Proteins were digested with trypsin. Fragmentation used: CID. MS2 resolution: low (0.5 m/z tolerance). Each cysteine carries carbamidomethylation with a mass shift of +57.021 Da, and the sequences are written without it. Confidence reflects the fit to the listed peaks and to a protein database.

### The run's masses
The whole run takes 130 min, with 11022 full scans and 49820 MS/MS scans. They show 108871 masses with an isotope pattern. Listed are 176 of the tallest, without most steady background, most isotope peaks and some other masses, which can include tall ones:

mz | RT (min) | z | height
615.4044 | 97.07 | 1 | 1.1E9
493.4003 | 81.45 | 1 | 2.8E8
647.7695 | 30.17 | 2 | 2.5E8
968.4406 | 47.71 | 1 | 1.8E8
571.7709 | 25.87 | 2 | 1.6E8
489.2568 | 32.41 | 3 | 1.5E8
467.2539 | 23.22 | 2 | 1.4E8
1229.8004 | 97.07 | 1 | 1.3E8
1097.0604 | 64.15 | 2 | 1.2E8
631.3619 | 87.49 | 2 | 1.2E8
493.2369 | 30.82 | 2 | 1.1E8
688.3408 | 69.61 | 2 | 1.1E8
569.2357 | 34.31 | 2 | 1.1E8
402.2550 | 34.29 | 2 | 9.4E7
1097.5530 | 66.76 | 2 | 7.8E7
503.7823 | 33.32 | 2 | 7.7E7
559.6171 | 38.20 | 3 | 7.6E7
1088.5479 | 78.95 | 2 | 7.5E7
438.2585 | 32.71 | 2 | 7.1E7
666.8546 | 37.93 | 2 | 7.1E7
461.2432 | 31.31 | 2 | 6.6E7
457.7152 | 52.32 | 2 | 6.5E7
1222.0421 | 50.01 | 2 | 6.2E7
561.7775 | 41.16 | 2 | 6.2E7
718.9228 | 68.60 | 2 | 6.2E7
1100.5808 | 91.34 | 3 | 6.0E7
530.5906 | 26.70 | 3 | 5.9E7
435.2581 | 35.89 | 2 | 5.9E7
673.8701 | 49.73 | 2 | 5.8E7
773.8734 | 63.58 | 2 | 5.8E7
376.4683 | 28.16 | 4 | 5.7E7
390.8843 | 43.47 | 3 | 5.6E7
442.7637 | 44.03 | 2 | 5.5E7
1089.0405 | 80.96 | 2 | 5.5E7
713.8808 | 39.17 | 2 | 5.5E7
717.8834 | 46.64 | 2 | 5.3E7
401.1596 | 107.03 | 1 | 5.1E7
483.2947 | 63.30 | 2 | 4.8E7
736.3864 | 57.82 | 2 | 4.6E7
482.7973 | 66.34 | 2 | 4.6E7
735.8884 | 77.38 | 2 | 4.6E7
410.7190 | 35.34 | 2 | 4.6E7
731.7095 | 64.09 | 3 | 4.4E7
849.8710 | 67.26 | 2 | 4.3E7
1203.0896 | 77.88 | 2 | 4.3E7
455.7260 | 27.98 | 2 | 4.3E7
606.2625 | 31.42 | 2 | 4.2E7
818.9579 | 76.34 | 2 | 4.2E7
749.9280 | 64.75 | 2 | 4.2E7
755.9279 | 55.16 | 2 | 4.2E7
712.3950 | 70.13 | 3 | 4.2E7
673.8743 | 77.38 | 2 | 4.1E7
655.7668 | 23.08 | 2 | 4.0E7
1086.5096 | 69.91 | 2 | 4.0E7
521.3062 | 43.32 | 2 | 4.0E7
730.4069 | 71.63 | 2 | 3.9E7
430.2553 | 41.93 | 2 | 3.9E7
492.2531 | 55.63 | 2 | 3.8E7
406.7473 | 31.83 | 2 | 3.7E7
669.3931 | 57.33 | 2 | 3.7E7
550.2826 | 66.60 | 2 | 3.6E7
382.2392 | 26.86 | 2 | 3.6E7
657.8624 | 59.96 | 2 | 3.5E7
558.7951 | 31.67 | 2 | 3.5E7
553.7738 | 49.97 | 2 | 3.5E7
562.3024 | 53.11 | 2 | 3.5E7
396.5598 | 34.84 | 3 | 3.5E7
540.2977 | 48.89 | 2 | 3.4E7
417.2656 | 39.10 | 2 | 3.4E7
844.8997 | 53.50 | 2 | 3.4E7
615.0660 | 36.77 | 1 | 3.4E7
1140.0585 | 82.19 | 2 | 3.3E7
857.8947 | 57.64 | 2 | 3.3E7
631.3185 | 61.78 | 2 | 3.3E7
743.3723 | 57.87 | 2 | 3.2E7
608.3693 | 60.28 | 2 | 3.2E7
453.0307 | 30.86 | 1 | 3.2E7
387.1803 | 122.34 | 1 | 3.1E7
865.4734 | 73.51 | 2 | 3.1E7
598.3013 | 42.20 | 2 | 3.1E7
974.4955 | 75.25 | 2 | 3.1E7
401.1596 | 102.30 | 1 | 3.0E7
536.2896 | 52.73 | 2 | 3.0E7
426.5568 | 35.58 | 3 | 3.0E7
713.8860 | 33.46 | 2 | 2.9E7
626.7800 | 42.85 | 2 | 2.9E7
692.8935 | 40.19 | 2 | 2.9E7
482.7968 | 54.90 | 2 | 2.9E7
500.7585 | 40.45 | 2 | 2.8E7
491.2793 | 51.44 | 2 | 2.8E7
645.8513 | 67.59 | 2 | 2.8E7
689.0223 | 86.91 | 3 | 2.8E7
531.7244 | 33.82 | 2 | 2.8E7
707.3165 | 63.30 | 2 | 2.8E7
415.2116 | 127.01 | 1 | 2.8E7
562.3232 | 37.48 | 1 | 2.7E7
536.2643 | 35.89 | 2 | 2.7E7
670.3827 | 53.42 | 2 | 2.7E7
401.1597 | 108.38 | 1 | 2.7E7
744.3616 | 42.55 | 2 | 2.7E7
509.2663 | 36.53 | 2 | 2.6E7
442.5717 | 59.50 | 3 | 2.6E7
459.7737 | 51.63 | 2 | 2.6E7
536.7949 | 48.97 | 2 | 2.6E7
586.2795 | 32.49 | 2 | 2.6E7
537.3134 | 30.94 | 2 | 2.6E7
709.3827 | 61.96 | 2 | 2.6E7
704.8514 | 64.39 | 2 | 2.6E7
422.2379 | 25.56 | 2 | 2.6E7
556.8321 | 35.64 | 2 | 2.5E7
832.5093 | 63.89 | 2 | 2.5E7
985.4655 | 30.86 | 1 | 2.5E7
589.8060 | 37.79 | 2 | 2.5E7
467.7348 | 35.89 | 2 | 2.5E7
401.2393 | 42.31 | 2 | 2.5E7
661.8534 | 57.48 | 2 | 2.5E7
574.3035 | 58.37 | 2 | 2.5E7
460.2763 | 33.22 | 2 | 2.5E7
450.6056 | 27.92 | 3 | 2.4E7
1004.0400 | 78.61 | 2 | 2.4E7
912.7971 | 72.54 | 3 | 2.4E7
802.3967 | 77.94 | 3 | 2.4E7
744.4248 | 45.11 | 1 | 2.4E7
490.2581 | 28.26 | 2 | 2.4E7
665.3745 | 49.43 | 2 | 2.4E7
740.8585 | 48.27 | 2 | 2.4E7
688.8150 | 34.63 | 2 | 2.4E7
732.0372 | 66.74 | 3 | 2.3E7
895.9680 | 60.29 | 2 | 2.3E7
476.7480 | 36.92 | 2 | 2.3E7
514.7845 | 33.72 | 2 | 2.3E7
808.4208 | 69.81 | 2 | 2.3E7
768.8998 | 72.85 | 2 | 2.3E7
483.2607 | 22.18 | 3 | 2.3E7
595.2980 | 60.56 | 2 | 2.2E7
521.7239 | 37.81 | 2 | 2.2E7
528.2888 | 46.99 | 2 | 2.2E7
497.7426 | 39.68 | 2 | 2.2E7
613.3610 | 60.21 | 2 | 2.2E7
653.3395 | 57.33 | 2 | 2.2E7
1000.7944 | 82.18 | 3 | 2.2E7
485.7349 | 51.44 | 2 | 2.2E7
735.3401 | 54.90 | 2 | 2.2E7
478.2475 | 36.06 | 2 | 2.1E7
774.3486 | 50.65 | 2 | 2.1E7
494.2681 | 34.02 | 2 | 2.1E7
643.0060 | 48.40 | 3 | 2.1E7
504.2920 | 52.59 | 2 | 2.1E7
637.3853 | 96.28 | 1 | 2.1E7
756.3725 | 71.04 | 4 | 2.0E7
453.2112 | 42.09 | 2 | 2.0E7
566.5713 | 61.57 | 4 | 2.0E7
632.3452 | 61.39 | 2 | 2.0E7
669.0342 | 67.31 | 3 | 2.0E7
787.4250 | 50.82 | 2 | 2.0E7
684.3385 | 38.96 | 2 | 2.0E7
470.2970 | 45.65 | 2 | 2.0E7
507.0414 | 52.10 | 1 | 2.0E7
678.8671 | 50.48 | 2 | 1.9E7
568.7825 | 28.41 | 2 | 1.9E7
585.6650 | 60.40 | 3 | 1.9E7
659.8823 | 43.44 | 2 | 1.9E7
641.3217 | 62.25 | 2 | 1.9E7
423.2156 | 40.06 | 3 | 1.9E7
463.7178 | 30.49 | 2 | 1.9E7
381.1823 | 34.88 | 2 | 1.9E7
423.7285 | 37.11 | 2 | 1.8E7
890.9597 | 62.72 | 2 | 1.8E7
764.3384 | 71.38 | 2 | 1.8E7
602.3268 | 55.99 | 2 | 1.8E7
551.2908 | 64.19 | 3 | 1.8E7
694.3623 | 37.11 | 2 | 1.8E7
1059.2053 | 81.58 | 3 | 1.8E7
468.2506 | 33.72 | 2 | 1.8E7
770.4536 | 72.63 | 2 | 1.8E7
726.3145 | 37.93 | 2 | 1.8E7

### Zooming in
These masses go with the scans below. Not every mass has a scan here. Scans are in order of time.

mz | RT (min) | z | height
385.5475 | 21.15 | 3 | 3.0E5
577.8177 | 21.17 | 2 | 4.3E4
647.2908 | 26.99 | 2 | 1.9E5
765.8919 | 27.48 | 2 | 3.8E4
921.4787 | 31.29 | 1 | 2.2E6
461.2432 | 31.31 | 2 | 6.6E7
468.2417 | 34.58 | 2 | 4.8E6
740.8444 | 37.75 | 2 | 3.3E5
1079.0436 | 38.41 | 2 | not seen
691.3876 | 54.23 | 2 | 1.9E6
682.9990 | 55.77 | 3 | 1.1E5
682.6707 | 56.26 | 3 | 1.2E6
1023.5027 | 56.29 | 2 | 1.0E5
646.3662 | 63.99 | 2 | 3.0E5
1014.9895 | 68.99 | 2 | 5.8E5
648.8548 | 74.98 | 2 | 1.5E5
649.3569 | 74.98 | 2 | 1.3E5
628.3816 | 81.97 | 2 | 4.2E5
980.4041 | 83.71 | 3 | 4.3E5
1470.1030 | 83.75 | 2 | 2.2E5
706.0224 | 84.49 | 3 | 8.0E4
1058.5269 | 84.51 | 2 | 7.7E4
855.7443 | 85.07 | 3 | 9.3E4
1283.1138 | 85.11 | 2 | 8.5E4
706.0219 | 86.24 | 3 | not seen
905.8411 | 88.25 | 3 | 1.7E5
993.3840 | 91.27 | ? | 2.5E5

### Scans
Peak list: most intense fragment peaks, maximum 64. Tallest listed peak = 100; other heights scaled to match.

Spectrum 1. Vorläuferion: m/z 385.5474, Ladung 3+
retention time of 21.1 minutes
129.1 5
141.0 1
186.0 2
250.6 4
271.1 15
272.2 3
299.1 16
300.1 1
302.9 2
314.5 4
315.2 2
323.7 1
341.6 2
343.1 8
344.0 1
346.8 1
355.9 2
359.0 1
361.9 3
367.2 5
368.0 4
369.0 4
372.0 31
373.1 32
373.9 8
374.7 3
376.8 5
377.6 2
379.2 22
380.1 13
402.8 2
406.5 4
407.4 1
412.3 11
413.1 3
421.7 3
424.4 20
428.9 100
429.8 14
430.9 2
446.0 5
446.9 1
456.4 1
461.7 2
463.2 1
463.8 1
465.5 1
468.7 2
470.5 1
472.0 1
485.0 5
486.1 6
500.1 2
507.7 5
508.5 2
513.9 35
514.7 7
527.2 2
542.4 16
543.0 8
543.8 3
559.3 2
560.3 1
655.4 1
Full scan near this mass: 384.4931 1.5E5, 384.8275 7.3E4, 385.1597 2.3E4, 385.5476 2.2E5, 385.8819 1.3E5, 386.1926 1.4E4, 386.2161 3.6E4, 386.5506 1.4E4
Call: AGGLLDKPGGNR 0.99
Fragment assignments: y5 at 500.1 | y7^2 +DK at 372.0 | y8^2 +L at 428.9 | y10^2 +GL at 513.9 | y11^2 +G at 542.4 | b2 +AG at 129.1 | b3 +G at 186.0 | b4 +L at 299.1 | b5 +L at 412.3 | b8^2 +DKP at 376.8 | y2-H2O or a4 at 271.1 | b5 M+1 at 413.1

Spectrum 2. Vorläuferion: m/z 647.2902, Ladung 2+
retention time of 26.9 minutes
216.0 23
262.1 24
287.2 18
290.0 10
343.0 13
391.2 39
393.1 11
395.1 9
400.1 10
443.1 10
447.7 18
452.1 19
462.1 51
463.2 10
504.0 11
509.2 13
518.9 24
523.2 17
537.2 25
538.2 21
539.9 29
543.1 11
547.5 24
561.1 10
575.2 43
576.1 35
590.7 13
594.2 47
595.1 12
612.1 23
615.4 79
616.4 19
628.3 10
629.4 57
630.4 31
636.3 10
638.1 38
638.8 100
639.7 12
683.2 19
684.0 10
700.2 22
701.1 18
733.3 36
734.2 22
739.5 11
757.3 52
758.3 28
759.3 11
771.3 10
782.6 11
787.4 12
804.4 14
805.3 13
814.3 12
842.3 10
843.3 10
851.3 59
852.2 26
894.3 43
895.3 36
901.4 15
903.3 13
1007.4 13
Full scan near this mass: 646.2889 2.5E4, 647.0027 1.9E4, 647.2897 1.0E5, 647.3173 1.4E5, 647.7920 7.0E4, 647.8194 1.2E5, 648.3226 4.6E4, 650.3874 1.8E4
Call: EACEASALAESR 0.99
Fragment assignments: y2 +SR at 262.1 | y3 +E at 391.2 | y4 +A at 462.1 | y5 +L at 575.2 | y7 +SA at 733.3 | y8 +A at 804.4 | b5 at 561.1 | b9 at 903.3 | y6-H2O at 628.3 | y8-NH3 at 787.4 | b3-H2O at 343.0 | b5-H2O at 543.1 | b8-H2O at 814.3 | precursor-H2O^2 at 638.1 | y4 M+1 at 463.2 | y7 M+1 at 734.2

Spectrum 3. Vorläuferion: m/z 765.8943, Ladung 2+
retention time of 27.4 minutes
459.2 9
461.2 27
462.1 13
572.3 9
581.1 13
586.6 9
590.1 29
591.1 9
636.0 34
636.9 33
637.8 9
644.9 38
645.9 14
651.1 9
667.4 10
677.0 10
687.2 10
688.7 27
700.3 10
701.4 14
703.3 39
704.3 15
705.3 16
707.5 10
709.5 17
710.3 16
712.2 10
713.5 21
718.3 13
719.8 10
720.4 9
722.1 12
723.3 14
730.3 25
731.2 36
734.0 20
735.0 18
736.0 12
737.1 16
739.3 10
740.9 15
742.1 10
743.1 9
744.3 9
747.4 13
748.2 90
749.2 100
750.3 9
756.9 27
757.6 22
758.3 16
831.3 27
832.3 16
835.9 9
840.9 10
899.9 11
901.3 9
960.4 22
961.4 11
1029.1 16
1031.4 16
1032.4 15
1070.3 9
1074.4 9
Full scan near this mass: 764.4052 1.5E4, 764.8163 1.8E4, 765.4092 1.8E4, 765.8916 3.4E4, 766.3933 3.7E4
Call: LEQEAEKLEGSAAR 0.99
Fragment assignments: y5 at 461.2 | y6 +E at 590.1 | y7 +L at 703.3 | y8 +K at 831.3 | y9 +E at 960.4 | y10 +A at 1031.4 | y12^2 +QE at 644.9 | b9 at 1070.3 | precursor-H2O^2 at 756.9 | y6 M+1 at 591.1 | y7 M+1 at 704.3 | y8 M+1 at 832.3 | y9 M+1 at 961.4

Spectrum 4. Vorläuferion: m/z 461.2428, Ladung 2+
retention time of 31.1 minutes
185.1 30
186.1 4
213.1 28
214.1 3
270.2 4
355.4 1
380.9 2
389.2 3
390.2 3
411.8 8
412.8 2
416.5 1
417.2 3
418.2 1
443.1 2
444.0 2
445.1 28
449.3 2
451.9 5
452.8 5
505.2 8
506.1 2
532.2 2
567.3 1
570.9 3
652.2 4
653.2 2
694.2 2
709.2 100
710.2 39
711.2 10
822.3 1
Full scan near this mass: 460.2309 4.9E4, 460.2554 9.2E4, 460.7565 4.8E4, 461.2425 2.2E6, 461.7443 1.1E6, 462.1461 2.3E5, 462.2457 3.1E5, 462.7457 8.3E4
Call: VIGFDNTR 0.99
Fragment assignments: y3 +NTR at 390.2 | y4 +D at 505.2 | y5 +F at 652.2 | y6 +G at 709.2 | y7^2 +I at 411.8 | b2 +VI at 213.1 | b3 +G at 270.2 | b4 +F at 417.2 | b5 +D at 532.2 | a2 at 185.1 | a4 at 389.2 | b4 M+1 at 418.2 | y4 M+1 at 506.1 | y5 M+1 at 653.2 | y6 M+1 at 710.2

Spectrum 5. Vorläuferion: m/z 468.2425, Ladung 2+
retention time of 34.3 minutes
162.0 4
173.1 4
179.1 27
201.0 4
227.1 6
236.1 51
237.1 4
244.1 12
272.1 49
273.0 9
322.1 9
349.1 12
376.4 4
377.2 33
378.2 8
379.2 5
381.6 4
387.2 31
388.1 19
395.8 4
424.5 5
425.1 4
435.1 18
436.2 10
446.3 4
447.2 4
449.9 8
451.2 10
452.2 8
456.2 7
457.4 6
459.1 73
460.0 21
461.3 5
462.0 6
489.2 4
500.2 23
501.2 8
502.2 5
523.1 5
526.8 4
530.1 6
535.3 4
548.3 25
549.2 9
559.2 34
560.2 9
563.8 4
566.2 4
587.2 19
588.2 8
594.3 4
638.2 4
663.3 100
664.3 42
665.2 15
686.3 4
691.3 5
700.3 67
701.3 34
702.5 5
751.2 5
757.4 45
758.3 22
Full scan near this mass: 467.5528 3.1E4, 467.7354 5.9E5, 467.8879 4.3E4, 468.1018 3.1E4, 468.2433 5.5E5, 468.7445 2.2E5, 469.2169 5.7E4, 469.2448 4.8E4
Call: no confident match

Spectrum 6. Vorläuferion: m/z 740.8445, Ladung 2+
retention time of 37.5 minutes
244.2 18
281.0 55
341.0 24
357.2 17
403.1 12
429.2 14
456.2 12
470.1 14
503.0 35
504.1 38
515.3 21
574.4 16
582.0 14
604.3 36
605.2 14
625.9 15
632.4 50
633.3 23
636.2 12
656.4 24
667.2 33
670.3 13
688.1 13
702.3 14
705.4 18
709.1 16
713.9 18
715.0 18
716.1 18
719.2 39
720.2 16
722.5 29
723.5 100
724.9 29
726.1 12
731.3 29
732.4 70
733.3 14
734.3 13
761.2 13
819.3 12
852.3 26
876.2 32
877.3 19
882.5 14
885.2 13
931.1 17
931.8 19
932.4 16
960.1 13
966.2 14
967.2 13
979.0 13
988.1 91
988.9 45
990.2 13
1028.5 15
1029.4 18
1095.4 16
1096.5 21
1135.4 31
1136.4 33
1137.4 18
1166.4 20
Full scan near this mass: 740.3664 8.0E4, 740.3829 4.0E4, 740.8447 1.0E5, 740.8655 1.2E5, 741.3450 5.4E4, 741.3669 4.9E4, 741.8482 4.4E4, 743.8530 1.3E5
Call: WGAAENNAYTEVR 0.99
Fragment assignments: y3 +EVR at 403.1 | y4 +T at 504.1 | y5 +Y at 667.2 | y7 +NA at 852.3 | y8 +N at 966.2 | y9 +E at 1095.4 | y10 +A at 1166.4

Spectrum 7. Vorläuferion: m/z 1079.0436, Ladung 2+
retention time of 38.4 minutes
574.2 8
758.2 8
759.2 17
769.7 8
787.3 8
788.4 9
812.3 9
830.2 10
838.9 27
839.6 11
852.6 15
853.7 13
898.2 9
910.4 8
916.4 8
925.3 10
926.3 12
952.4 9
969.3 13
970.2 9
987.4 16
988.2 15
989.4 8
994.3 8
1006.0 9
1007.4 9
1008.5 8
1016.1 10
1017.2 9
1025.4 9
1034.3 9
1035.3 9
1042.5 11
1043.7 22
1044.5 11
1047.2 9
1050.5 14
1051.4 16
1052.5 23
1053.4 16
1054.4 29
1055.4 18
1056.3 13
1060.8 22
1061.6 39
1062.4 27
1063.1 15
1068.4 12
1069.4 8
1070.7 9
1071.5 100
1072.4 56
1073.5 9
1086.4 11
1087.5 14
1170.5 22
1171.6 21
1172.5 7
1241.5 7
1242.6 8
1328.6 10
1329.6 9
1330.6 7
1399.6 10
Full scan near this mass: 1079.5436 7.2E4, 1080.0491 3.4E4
Call: AVEAGDQSASAVPSQGQSINIK 0.90
Fragment assignments: y5 at 574.2 | y7 +GQ at 759.2 | y10 +PSQ at 1071.5 | y11 +V at 1170.5 | y12 +A at 1241.5 | y13 +S at 1328.6 | y14 +A at 1399.6 | y21^2 at 1043.7 | b8 at 758.2 | b10 +AS at 916.4 | b11 +A at 987.4 | b12 +V at 1086.4 | y10-NH3 at 1054.4 | b9-NH3 at 812.3 | b10-H2O at 898.2 | b11-H2O at 969.3 | b12-H2O at 1068.4 | a14 at 1242.6 | b11-H2O M+1 at 970.2 | y10-NH3 M+1 at 1055.4 | y10 M+1 at 1072.4 | y13 M+1 at 1329.6

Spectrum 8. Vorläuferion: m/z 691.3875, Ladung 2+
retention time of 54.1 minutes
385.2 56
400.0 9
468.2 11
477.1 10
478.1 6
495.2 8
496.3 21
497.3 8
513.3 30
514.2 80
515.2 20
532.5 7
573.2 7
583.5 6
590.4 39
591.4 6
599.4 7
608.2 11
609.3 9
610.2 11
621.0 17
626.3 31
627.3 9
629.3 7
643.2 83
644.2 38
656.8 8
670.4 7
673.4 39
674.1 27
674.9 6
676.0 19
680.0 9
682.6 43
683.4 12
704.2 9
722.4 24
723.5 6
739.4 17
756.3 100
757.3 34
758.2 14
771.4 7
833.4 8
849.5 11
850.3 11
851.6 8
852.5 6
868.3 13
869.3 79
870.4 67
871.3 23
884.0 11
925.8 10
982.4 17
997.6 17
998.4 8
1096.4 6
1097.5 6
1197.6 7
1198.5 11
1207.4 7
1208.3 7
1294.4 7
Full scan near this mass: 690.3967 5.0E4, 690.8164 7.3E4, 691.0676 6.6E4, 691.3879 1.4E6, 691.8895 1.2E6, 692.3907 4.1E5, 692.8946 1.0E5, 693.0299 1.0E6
Call: PSTNLLLEEPIR 0.99
Fragment assignments: y3 +PIR at 385.2 | y4 +E at 514.2 | y5 +E at 643.2 | y6 +L at 756.3 | y7 +L at 869.3 | y8 +L at 982.4 | y9 +N at 1096.4 | y10 +T at 1197.6 | y10^2 at 599.4 | b4 at 400.0 | b5 +L at 513.3 | b6 +L at 626.3 | b7 +L at 739.4 | b8 +E at 868.3 | b9 +E at 997.6 | b11 +PI at 1207.4 | b5-H2O at 495.2 | b6-H2O at 608.2 | b7-NH3 at 722.4 | b5-NH3 or y4-H2O at 496.3 | precursor-H2O^2 at 682.6 | y4 M+1 at 515.2 | b6 M+1 at 627.3 | y5 M+1 at 644.2 | b7-NH3 M+1 at 723.5 | y6 M+1 at 757.3 | b11 M+1 at 1208.3

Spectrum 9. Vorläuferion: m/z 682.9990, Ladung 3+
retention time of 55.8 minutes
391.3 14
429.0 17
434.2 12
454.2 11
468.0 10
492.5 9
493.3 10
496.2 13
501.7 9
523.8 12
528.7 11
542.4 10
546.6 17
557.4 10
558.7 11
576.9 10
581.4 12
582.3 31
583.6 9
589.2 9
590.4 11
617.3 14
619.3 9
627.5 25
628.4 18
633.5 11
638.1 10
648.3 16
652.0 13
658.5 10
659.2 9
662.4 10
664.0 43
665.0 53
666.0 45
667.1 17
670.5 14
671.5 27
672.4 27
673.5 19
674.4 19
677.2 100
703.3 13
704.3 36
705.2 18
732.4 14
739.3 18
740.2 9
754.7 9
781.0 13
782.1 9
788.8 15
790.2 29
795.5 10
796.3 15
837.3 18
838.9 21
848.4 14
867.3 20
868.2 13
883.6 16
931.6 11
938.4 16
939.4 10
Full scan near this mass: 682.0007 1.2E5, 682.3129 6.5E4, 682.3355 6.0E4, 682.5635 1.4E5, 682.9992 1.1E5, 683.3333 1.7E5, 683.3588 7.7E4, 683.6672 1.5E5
Call: QGWVLHPYQAYN(+0.98)NWAAK 0.55; QGWVLHPYQAYNN(+0.98)WAAK 0.40
These differ only in where the modification sits.
Fragment assignments (first sequence): y5 at 589.2 | y6 +N(+0.98) at 704.3 | y7 +Y at 867.3 | y8 +A at 938.4 | y11^2 +PYQ at 664.0 | y12^2 +H at 732.4 | y13^2 +L at 788.8 | y15^2 +WV at 931.6 | b11^2 at 672.4 | b6-H2O at 703.3 | precursor-H2O^3 at 677.2 | y6 M+1 at 705.2 | y7 M+1 at 868.2 | y8 M+1 at 939.4

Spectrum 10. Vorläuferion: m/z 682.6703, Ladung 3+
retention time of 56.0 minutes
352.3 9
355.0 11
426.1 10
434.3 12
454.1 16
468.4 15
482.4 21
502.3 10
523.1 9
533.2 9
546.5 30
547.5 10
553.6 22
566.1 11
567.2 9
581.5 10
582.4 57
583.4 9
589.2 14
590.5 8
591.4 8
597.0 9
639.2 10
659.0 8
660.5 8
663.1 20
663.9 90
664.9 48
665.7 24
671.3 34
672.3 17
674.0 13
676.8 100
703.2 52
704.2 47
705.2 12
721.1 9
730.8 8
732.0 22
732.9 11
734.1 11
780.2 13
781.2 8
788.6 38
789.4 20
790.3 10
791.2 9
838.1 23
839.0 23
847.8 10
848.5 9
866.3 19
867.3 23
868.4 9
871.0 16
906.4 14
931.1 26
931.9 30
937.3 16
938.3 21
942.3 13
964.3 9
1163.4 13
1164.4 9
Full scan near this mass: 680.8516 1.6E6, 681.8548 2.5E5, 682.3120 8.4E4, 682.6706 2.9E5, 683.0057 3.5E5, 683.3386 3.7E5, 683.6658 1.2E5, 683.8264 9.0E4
Call: QGWVLHPYQAYNNWAAK 0.99
Fragment assignments: y5 at 589.2 | y6 +N at 703.2 | y7 +Y at 866.3 | y8 +A at 937.3 | y9^2 +Q at 533.2 | y12^2 +HPY at 732.0 | y13^2 +L at 788.6 | y14^2 +V at 838.1 | y15^2 +W at 931.1 | b10^2 at 590.5 | b3-NH3 at 355.0 | b4-NH3 at 454.1 | b5-H2O at 566.1 | y11^2 or b11-H2O^2 at 663.1 | precursor-H2O^3 at 676.8

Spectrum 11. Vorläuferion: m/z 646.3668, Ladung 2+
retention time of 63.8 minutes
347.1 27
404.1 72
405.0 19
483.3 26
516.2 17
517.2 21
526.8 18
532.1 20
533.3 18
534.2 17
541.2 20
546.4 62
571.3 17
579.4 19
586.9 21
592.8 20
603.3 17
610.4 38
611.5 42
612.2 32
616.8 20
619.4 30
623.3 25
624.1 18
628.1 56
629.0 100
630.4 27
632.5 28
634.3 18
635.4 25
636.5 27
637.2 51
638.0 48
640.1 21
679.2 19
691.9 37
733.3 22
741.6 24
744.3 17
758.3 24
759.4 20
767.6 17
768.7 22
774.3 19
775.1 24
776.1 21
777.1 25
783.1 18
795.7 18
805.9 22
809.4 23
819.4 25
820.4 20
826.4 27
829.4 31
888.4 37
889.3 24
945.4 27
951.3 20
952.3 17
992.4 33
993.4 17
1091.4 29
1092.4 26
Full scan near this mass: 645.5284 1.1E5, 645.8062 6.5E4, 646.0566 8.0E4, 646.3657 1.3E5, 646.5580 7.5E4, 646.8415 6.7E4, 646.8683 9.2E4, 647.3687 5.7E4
Call: AEVYAQILGSLK 0.99
Fragment assignments: y3 +SLK at 347.1 | y4 +G at 404.1 | y5 +L at 517.2 | y6 +I at 630.4 | y8 +AQ at 829.4 | y9 +Y at 992.4 | y10 +V at 1091.4 | y10^2 at 546.4 | b5 at 534.2 | b8 +QIL at 888.4 | b9 +G at 945.4 | b5-H2O at 516.2 | y7 or b7-NH3 at 758.3 | precursor-H2O^2 at 637.2 | y4 M+1 at 405.0 | b8 M+1 at 889.3 | y9 M+1 at 993.4

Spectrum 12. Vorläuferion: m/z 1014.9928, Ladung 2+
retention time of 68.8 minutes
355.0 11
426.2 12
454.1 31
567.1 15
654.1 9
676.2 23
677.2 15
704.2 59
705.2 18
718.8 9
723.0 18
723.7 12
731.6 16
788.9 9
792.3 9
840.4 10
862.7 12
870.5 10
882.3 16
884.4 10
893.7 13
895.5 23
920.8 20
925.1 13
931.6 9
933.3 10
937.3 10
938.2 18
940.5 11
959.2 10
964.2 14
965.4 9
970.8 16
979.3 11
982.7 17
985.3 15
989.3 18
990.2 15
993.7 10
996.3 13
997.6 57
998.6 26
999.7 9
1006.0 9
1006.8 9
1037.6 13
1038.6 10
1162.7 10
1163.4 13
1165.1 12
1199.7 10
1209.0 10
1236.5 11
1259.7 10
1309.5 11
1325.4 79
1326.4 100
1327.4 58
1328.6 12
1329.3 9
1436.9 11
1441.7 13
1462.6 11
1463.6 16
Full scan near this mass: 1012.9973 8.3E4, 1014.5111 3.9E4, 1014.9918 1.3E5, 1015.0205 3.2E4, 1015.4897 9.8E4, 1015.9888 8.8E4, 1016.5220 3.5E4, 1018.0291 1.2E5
Call: (-17.03)-QGWVLHPYQAYNNWAAK 0.99
Fragment assignments: y8 at 937.3 | y11 +PYQ at 1325.4 | y12 +H at 1462.6 | b3 +(-17.03)-QGW at 355.0 | b4 +V at 454.1 | b5 +L at 567.1 | b6 +H at 704.2 | b8 +PY at 964.2 | b10 +QA at 1163.4 | b11 +Y at 1326.4 | b11-NH3 at 1309.5 | a6 at 676.2 | precursor-H2O^2 at 1006.0 | b6 M+1 at 705.2 | b8 M+1 at 965.4 | b11 M+1 at 1327.4

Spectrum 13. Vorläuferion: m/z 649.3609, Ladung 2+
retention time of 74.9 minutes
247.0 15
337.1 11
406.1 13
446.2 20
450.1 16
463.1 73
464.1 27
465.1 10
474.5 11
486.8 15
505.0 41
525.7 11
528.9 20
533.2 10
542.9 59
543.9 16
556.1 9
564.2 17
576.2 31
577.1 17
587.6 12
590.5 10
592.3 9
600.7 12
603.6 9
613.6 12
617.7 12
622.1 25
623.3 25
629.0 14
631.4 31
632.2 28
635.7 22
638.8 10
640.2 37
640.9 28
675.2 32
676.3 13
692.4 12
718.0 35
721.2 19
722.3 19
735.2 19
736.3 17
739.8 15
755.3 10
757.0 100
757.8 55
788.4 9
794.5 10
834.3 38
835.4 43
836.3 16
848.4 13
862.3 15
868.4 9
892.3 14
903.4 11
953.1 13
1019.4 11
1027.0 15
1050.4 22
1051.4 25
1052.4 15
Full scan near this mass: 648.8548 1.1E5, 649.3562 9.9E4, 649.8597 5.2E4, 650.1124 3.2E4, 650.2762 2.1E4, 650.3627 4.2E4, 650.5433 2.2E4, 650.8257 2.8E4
Call: VFFDIVIGQMK via the M+1 peak 0.90
Fragment assignments: y3 +QMK at 406.1 | y4 +G at 463.1 | y5 +I at 576.2 | y6 +V at 675.2 | y7 +I at 788.4 | y8 +D at 903.4 | y9 +F at 1050.4 | y9^2 at 525.7 | b2 +VF at 247.0 | b5 +FDI at 622.1 | b6 +V at 721.2 | b7 +I at 834.3 | b9 +GQ at 1019.4 | precursor-H2O^2 at 640.2 | y4 M+1 at 464.1 | y6 M+1 at 676.3

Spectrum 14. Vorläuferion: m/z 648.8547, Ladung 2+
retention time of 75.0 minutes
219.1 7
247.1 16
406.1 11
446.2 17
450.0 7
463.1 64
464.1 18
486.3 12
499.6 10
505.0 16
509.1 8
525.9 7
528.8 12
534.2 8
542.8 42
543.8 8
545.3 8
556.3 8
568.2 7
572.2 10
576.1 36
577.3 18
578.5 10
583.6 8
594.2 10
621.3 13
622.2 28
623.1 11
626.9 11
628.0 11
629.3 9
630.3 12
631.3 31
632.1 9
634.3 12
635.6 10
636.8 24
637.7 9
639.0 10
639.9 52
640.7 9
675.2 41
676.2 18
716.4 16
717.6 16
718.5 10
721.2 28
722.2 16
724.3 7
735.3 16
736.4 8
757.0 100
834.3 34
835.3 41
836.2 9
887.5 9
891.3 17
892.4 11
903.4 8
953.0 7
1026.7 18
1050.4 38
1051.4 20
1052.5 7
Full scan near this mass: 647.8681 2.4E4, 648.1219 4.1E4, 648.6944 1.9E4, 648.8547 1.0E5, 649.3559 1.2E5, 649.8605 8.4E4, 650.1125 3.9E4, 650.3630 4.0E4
Call: VFFDIVIGQMK 0.99
Fragment assignments: y3 +QMK at 406.1 | y4 +G at 463.1 | y5 +I at 576.1 | y6 +V at 675.2 | y8 +DI at 903.4 | y9 +F at 1050.4 | y9^2 at 525.9 | b2 +VF at 247.1 | b4 +FD at 509.1 | b5 +I at 622.2 | b6 +V at 721.2 | b7 +I at 834.3 | b8 +G at 891.3 | a2 at 219.1 | precursor-H2O^2 at 639.9 | y4 M+1 at 464.1 | y5 M+1 at 577.3 | b5 M+1 at 623.1 | y6 M+1 at 676.2 | b6 M+1 at 722.2 | b8 M+1 at 892.4 | y9 M+1 at 1051.4

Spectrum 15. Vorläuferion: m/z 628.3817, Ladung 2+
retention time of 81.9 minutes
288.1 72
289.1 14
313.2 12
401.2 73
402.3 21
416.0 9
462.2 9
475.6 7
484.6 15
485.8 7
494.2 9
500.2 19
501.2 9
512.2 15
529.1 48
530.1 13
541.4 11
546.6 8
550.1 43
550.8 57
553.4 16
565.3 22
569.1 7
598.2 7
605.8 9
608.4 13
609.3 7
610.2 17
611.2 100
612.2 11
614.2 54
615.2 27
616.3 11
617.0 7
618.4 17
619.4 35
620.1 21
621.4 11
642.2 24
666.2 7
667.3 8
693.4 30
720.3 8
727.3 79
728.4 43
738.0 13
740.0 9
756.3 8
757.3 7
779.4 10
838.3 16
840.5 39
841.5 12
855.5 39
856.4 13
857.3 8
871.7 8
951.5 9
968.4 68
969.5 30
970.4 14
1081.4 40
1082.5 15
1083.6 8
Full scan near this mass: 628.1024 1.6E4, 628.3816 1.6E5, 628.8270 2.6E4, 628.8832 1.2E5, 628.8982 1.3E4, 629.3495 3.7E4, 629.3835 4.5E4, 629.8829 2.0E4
Call: GVMQILNVIIR 0.99
Fragment assignments: y2 +IR at 288.1 | y3 +I at 401.2 | y4 +V at 500.2 | y5 +N at 614.2 | y6 +L at 727.3 | y7 +I at 840.5 | y9^2 +MQ at 550.1 | b4 at 416.0 | b5 +I at 529.1 | b6 +L at 642.2 | b7 +N at 756.3 | b8 +V at 855.5 | b10 +II at 1081.4 | b5-NH3 at 512.2 | b8-NH3 at 838.3 | y8 or b9 at 968.4 | precursor-H2O^2 at 619.4 | y3 M+1 at 402.3 | b5 M+1 at 530.1 | y5 M+1 at 615.2 | y6 M+1 at 728.4 | y7 M+1 at 841.5 | b8 M+1 at 856.4

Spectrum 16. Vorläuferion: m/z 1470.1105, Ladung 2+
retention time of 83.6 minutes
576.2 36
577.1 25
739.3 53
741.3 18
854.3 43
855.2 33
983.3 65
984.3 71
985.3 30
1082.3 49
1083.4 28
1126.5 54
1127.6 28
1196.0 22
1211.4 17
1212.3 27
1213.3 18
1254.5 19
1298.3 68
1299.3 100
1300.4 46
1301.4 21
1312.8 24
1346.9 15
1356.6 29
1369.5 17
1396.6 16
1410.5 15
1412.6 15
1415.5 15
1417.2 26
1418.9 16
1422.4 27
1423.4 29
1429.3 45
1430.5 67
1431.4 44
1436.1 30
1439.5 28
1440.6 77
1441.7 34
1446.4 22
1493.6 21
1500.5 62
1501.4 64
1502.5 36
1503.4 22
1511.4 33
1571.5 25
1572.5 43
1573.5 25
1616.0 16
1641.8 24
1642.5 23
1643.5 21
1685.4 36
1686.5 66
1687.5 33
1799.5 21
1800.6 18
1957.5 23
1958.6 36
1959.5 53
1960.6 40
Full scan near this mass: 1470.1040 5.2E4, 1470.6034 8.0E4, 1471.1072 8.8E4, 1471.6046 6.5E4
Call: DLSSFACAECLNAAMSEVEDYCGPSR 0.90
Fragment assignments: y5 at 576.2 | y6 +Y at 739.3 | y7 +D at 854.3 | y8 +E at 983.3 | y9 +V at 1082.3 | y10 +E at 1211.4 | y11 +S at 1298.3 | y12 +M at 1429.3 | y13 +A at 1500.5 | y14 +A at 1571.5 | y15 +N at 1685.4 | y17 +CL at 1958.6 | y23^2 at 1312.8 | y25^2 +LS at 1412.6 | b11 at 1254.5 | b13 +NA at 1439.5 | b15 +AM at 1641.8 | y24-H2O^2 at 1346.9 | b13-NH3 at 1422.4 | b14-NH3 at 1493.6 | y9 M+1 at 1083.4 | b13-NH3 M+1 at 1423.4 | y13 M+1 at 1501.4 | y17 M+1 at 1959.5

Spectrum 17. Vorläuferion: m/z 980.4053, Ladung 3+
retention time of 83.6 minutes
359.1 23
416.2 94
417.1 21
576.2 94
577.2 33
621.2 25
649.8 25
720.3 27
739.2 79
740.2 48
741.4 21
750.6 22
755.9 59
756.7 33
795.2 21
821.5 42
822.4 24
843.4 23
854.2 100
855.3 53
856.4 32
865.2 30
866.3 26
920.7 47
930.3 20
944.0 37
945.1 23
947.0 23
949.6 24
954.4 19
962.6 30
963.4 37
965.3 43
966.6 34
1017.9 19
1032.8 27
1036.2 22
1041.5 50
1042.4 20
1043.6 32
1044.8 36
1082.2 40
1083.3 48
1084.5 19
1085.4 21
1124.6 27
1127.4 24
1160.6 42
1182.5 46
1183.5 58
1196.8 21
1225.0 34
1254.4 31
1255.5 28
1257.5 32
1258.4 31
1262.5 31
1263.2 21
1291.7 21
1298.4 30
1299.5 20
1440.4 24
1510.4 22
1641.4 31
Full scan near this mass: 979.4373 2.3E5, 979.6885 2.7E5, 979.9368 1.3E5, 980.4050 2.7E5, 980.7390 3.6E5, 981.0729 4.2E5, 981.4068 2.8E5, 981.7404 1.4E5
The same neutral mass as scan 16, in a different charge state and at about the same time. The peaks in common include that scan's b11, y5, y6, y7, y9 and y11.
Call: DLSSFACAECLNAAMSEVEDYCGPSR 0.90
Fragment assignments: y3 +PSR at 359.1 | y4 +G at 416.2 | y5 +C at 576.2 | y6 +Y at 739.2 | y7 +D at 854.2 | y9 +VE at 1082.2 | y11 +SE at 1298.4 | y11^2 at 649.8 | y13^2 +AM at 750.6 | y15^2 +NA at 843.4 | y18^2 +ECL at 1044.8 | b6 at 621.2 | b11 at 1254.4 | b13^2 +NA at 720.3 | b14^2 +A at 755.9 | b15^2 +M at 821.5 | b16^2 +S at 865.2 | b19^2 +EVE at 1043.6 | b21^2 +DY at 1182.5 | b22^2 +C at 1262.5 | y4 M+1 at 417.1 | y5 M+1 at 577.2 | y6 M+1 at 740.2 | y7 M+1 at 855.3 | b11 M+1 at 1255.5 | y11 M+1 at 1299.5

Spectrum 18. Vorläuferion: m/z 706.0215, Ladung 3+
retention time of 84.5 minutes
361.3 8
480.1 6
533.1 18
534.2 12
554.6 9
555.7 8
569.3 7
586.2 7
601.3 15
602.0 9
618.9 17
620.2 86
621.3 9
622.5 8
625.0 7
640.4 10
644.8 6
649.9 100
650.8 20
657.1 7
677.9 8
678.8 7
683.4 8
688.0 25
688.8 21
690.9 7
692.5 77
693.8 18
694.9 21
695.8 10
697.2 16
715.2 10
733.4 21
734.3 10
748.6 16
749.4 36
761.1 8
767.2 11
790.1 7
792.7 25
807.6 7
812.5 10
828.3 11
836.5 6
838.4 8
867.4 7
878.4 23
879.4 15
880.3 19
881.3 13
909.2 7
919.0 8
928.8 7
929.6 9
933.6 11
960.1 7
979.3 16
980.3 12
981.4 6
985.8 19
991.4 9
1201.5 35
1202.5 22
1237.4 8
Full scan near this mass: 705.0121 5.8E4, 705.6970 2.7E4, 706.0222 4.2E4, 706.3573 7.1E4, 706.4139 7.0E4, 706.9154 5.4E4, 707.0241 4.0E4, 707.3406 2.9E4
Call: IPYETYLVEQFLSN(+0.98)GDVK 0.85
Fragment assignments: y3 +DVK at 361.3 | y5 +N(+0.98)G at 533.1 | y6 +S at 620.2 | y7 +L at 733.4 | y10^2 +EQF at 569.3 | y14^2 at 807.6 | b6 at 767.2 | b8 +LV at 979.3 | b9^2 +E at 554.6 | b11^2 +QF at 692.5 | b12^2 +L at 749.4 | b15^2 +SN(+0.98)G at 878.4 | b17^2 +DV at 985.8 | y9-NH3 at 991.4 | b5-H2O at 586.2 | b11-H2O^2 at 683.4 | y11^2 or b10^2 at 618.9 | y8 or b7 at 880.3 | y6 M+1 at 621.3 | y7 M+1 at 734.3 | b8 M+1 at 980.3

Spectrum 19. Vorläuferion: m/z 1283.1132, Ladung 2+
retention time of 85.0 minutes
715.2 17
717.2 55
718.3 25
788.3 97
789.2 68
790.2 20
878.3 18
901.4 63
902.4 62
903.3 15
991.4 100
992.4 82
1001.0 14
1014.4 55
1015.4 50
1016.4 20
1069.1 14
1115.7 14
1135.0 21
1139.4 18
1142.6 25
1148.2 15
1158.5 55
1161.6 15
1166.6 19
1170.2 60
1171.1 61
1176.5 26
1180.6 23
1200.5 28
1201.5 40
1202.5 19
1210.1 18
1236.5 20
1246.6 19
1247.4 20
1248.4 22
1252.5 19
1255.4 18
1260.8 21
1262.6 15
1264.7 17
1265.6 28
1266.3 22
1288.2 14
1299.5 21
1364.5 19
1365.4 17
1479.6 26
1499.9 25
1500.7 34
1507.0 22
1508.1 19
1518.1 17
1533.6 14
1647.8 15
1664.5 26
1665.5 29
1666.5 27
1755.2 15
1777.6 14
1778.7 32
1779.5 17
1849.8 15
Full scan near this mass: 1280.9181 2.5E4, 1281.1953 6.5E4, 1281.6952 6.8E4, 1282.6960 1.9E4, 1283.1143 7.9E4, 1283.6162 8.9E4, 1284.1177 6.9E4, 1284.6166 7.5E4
Call: LIGWGTSADGEDYWLLANQWNR 0.90
Fragment assignments: y5 at 717.2 | y6 +A at 788.3 | y8 +LL at 1014.4 | y9 +W at 1200.5 | y20^2 at 1170.2 | b7 at 715.2 | b16 at 1777.6 | b14-H2O at 1533.6 | y7 or b9 at 901.4 | b15 or y13 at 1664.5 | y5 M+1 at 718.3

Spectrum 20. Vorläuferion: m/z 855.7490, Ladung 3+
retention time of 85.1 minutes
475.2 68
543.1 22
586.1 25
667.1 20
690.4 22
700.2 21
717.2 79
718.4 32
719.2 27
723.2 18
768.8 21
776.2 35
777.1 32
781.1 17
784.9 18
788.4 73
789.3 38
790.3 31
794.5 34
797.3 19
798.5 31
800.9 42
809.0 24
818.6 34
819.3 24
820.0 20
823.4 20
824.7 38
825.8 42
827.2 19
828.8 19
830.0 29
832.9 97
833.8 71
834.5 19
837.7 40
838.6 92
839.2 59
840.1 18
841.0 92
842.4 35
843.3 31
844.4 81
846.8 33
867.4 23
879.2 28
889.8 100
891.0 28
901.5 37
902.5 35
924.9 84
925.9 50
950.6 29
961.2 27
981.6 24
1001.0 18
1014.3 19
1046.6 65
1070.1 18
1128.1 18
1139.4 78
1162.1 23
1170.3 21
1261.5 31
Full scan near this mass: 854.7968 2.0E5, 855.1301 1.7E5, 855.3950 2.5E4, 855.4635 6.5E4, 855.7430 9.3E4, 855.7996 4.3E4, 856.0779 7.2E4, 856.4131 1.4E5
The same neutral mass as scan 19, in a different charge state and at about the same time. Shared peaks include that scan's y5, y6, y8 and y20^2.
Call: LIGWGTSADGEDYWLLANQWNR 0.90
Fragment assignments: y3 +WNR at 475.2 | y5 +NQ at 717.2 | y6 +A at 788.4 | y8 +LL at 1014.3 | y20^2 at 1170.3 | b14^2 at 776.2 | b17^2 +LLA at 924.9 | b20^2 +NQW at 1139.4 | y13^2 or b15^2 at 832.9 | y7 or b9 at 901.5 | y5 M+1 at 718.4 | y6 M+1 at 789.3

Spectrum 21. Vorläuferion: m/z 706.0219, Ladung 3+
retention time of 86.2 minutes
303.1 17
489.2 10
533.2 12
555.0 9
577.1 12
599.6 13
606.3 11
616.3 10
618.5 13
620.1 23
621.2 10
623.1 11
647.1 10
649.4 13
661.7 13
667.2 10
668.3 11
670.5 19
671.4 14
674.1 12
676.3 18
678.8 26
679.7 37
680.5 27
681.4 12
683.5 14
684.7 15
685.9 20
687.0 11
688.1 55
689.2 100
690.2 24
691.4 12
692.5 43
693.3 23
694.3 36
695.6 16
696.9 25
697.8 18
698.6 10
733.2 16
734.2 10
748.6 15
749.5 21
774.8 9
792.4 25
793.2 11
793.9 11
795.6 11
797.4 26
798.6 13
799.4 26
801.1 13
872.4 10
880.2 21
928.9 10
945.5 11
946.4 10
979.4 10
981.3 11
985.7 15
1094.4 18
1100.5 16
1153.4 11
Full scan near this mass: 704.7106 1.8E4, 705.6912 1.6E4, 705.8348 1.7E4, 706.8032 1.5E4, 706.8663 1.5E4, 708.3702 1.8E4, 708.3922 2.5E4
The same precursor as scan 18, but 2 min later. Shared peaks include that scan's b8, b11^2, y5, y6 and y7.
Call: IPYETYLVEQFLSN(+0.98)GDVK 0.70
Fragment assignments: y5 at 533.2 | y6 +S at 620.1 | y7 +L at 733.2 | b8 at 979.4 | b11^2 +EQF at 692.5 | b13^2 +LS at 792.4 | y11^2 or b10^2 at 618.5 | y8 or b7 at 880.2 | y6 M+1 at 621.2

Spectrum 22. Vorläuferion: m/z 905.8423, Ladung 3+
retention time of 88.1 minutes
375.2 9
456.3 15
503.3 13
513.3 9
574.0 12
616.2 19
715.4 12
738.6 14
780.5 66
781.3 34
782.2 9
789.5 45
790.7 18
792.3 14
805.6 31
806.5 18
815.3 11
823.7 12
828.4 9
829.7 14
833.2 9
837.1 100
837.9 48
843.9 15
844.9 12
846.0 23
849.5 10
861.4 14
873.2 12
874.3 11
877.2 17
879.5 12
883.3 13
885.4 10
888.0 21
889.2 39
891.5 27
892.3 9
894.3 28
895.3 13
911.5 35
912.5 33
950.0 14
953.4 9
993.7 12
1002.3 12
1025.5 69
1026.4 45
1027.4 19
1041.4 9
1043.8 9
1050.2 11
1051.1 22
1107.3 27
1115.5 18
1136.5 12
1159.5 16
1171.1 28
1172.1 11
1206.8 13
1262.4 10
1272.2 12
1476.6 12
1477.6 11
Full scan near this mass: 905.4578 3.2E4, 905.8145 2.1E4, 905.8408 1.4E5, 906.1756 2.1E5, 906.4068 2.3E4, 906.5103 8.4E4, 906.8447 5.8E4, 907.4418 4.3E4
Call: ALFEIDQDKVFGLTINPVVLQSIR 0.99
Fragment assignments: y3 +SIR at 375.2 | y4 +Q at 503.3 | y5 +L at 616.2 | y6 +V at 715.4 | y8 +PV at 911.5 | y8^2 at 456.3 | y9 +N at 1025.5 | y9^2 at 513.3 | y15^2 at 828.4 | y17^2 +DK at 950.0 | b5 at 574.0 | b10 at 1159.5 | b13 +FGL at 1476.6 | b14^2 +T at 789.5 | b15^2 +I at 846.0 | b20^2 at 1107.3 | b21^2 +Q at 1171.1 | b14-H2O^2 at 780.5 | b15-H2O^2 at 837.1 | b19-H2O^2 at 1041.4 | y9 M+1 at 1026.4 | b13 M+1 at 1477.6

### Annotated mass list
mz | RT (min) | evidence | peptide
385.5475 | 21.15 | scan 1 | AGGLLDKPGGNR
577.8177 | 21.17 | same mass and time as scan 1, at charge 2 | AGGLLDKPGGNR
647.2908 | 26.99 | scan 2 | EACEASALAESR
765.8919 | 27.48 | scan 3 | LEQEAEKLEGSAAR
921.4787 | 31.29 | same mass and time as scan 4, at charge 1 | VIGFDNTR
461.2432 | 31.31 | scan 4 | VIGFDNTR
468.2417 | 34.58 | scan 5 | not assigned
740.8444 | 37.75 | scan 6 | WGAAENNAYTEVR
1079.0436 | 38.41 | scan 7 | AVEAGDQSASAVPSQGQSINIK
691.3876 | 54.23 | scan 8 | PSTNLLLEEPIR
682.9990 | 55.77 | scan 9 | QGWVLHPYQAYN(+0.98)NWAAK (site uncertain)
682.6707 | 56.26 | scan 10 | QGWVLHPYQAYNNWAAK
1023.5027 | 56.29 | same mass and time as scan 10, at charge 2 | QGWVLHPYQAYNNWAAK
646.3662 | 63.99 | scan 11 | AEVYAQILGSLK
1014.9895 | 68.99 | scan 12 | (-17.03)-QGWVLHPYQAYNNWAAK
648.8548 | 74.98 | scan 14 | VFFDIVIGQMK
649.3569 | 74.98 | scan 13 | VFFDIVIGQMK via the M+1 peak
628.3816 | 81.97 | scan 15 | GVMQILNVIIR
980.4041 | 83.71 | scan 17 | DLSSFACAECLNAAMSEVEDYCGPSR
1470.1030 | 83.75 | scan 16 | DLSSFACAECLNAAMSEVEDYCGPSR
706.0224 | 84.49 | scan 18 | IPYETYLVEQFLSN(+0.98)GDVK
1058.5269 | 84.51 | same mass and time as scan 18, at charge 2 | IPYETYLVEQFLSN(+0.98)GDVK
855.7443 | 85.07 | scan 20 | LIGWGTSADGEDYWLLANQWNR
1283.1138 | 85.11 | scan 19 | LIGWGTSADGEDYWLLANQWNR
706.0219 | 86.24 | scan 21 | IPYETYLVEQFLSN(+0.98)GDVK (uncertain)
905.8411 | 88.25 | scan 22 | ALFEIDQDKVFGLTINPVVLQSIR
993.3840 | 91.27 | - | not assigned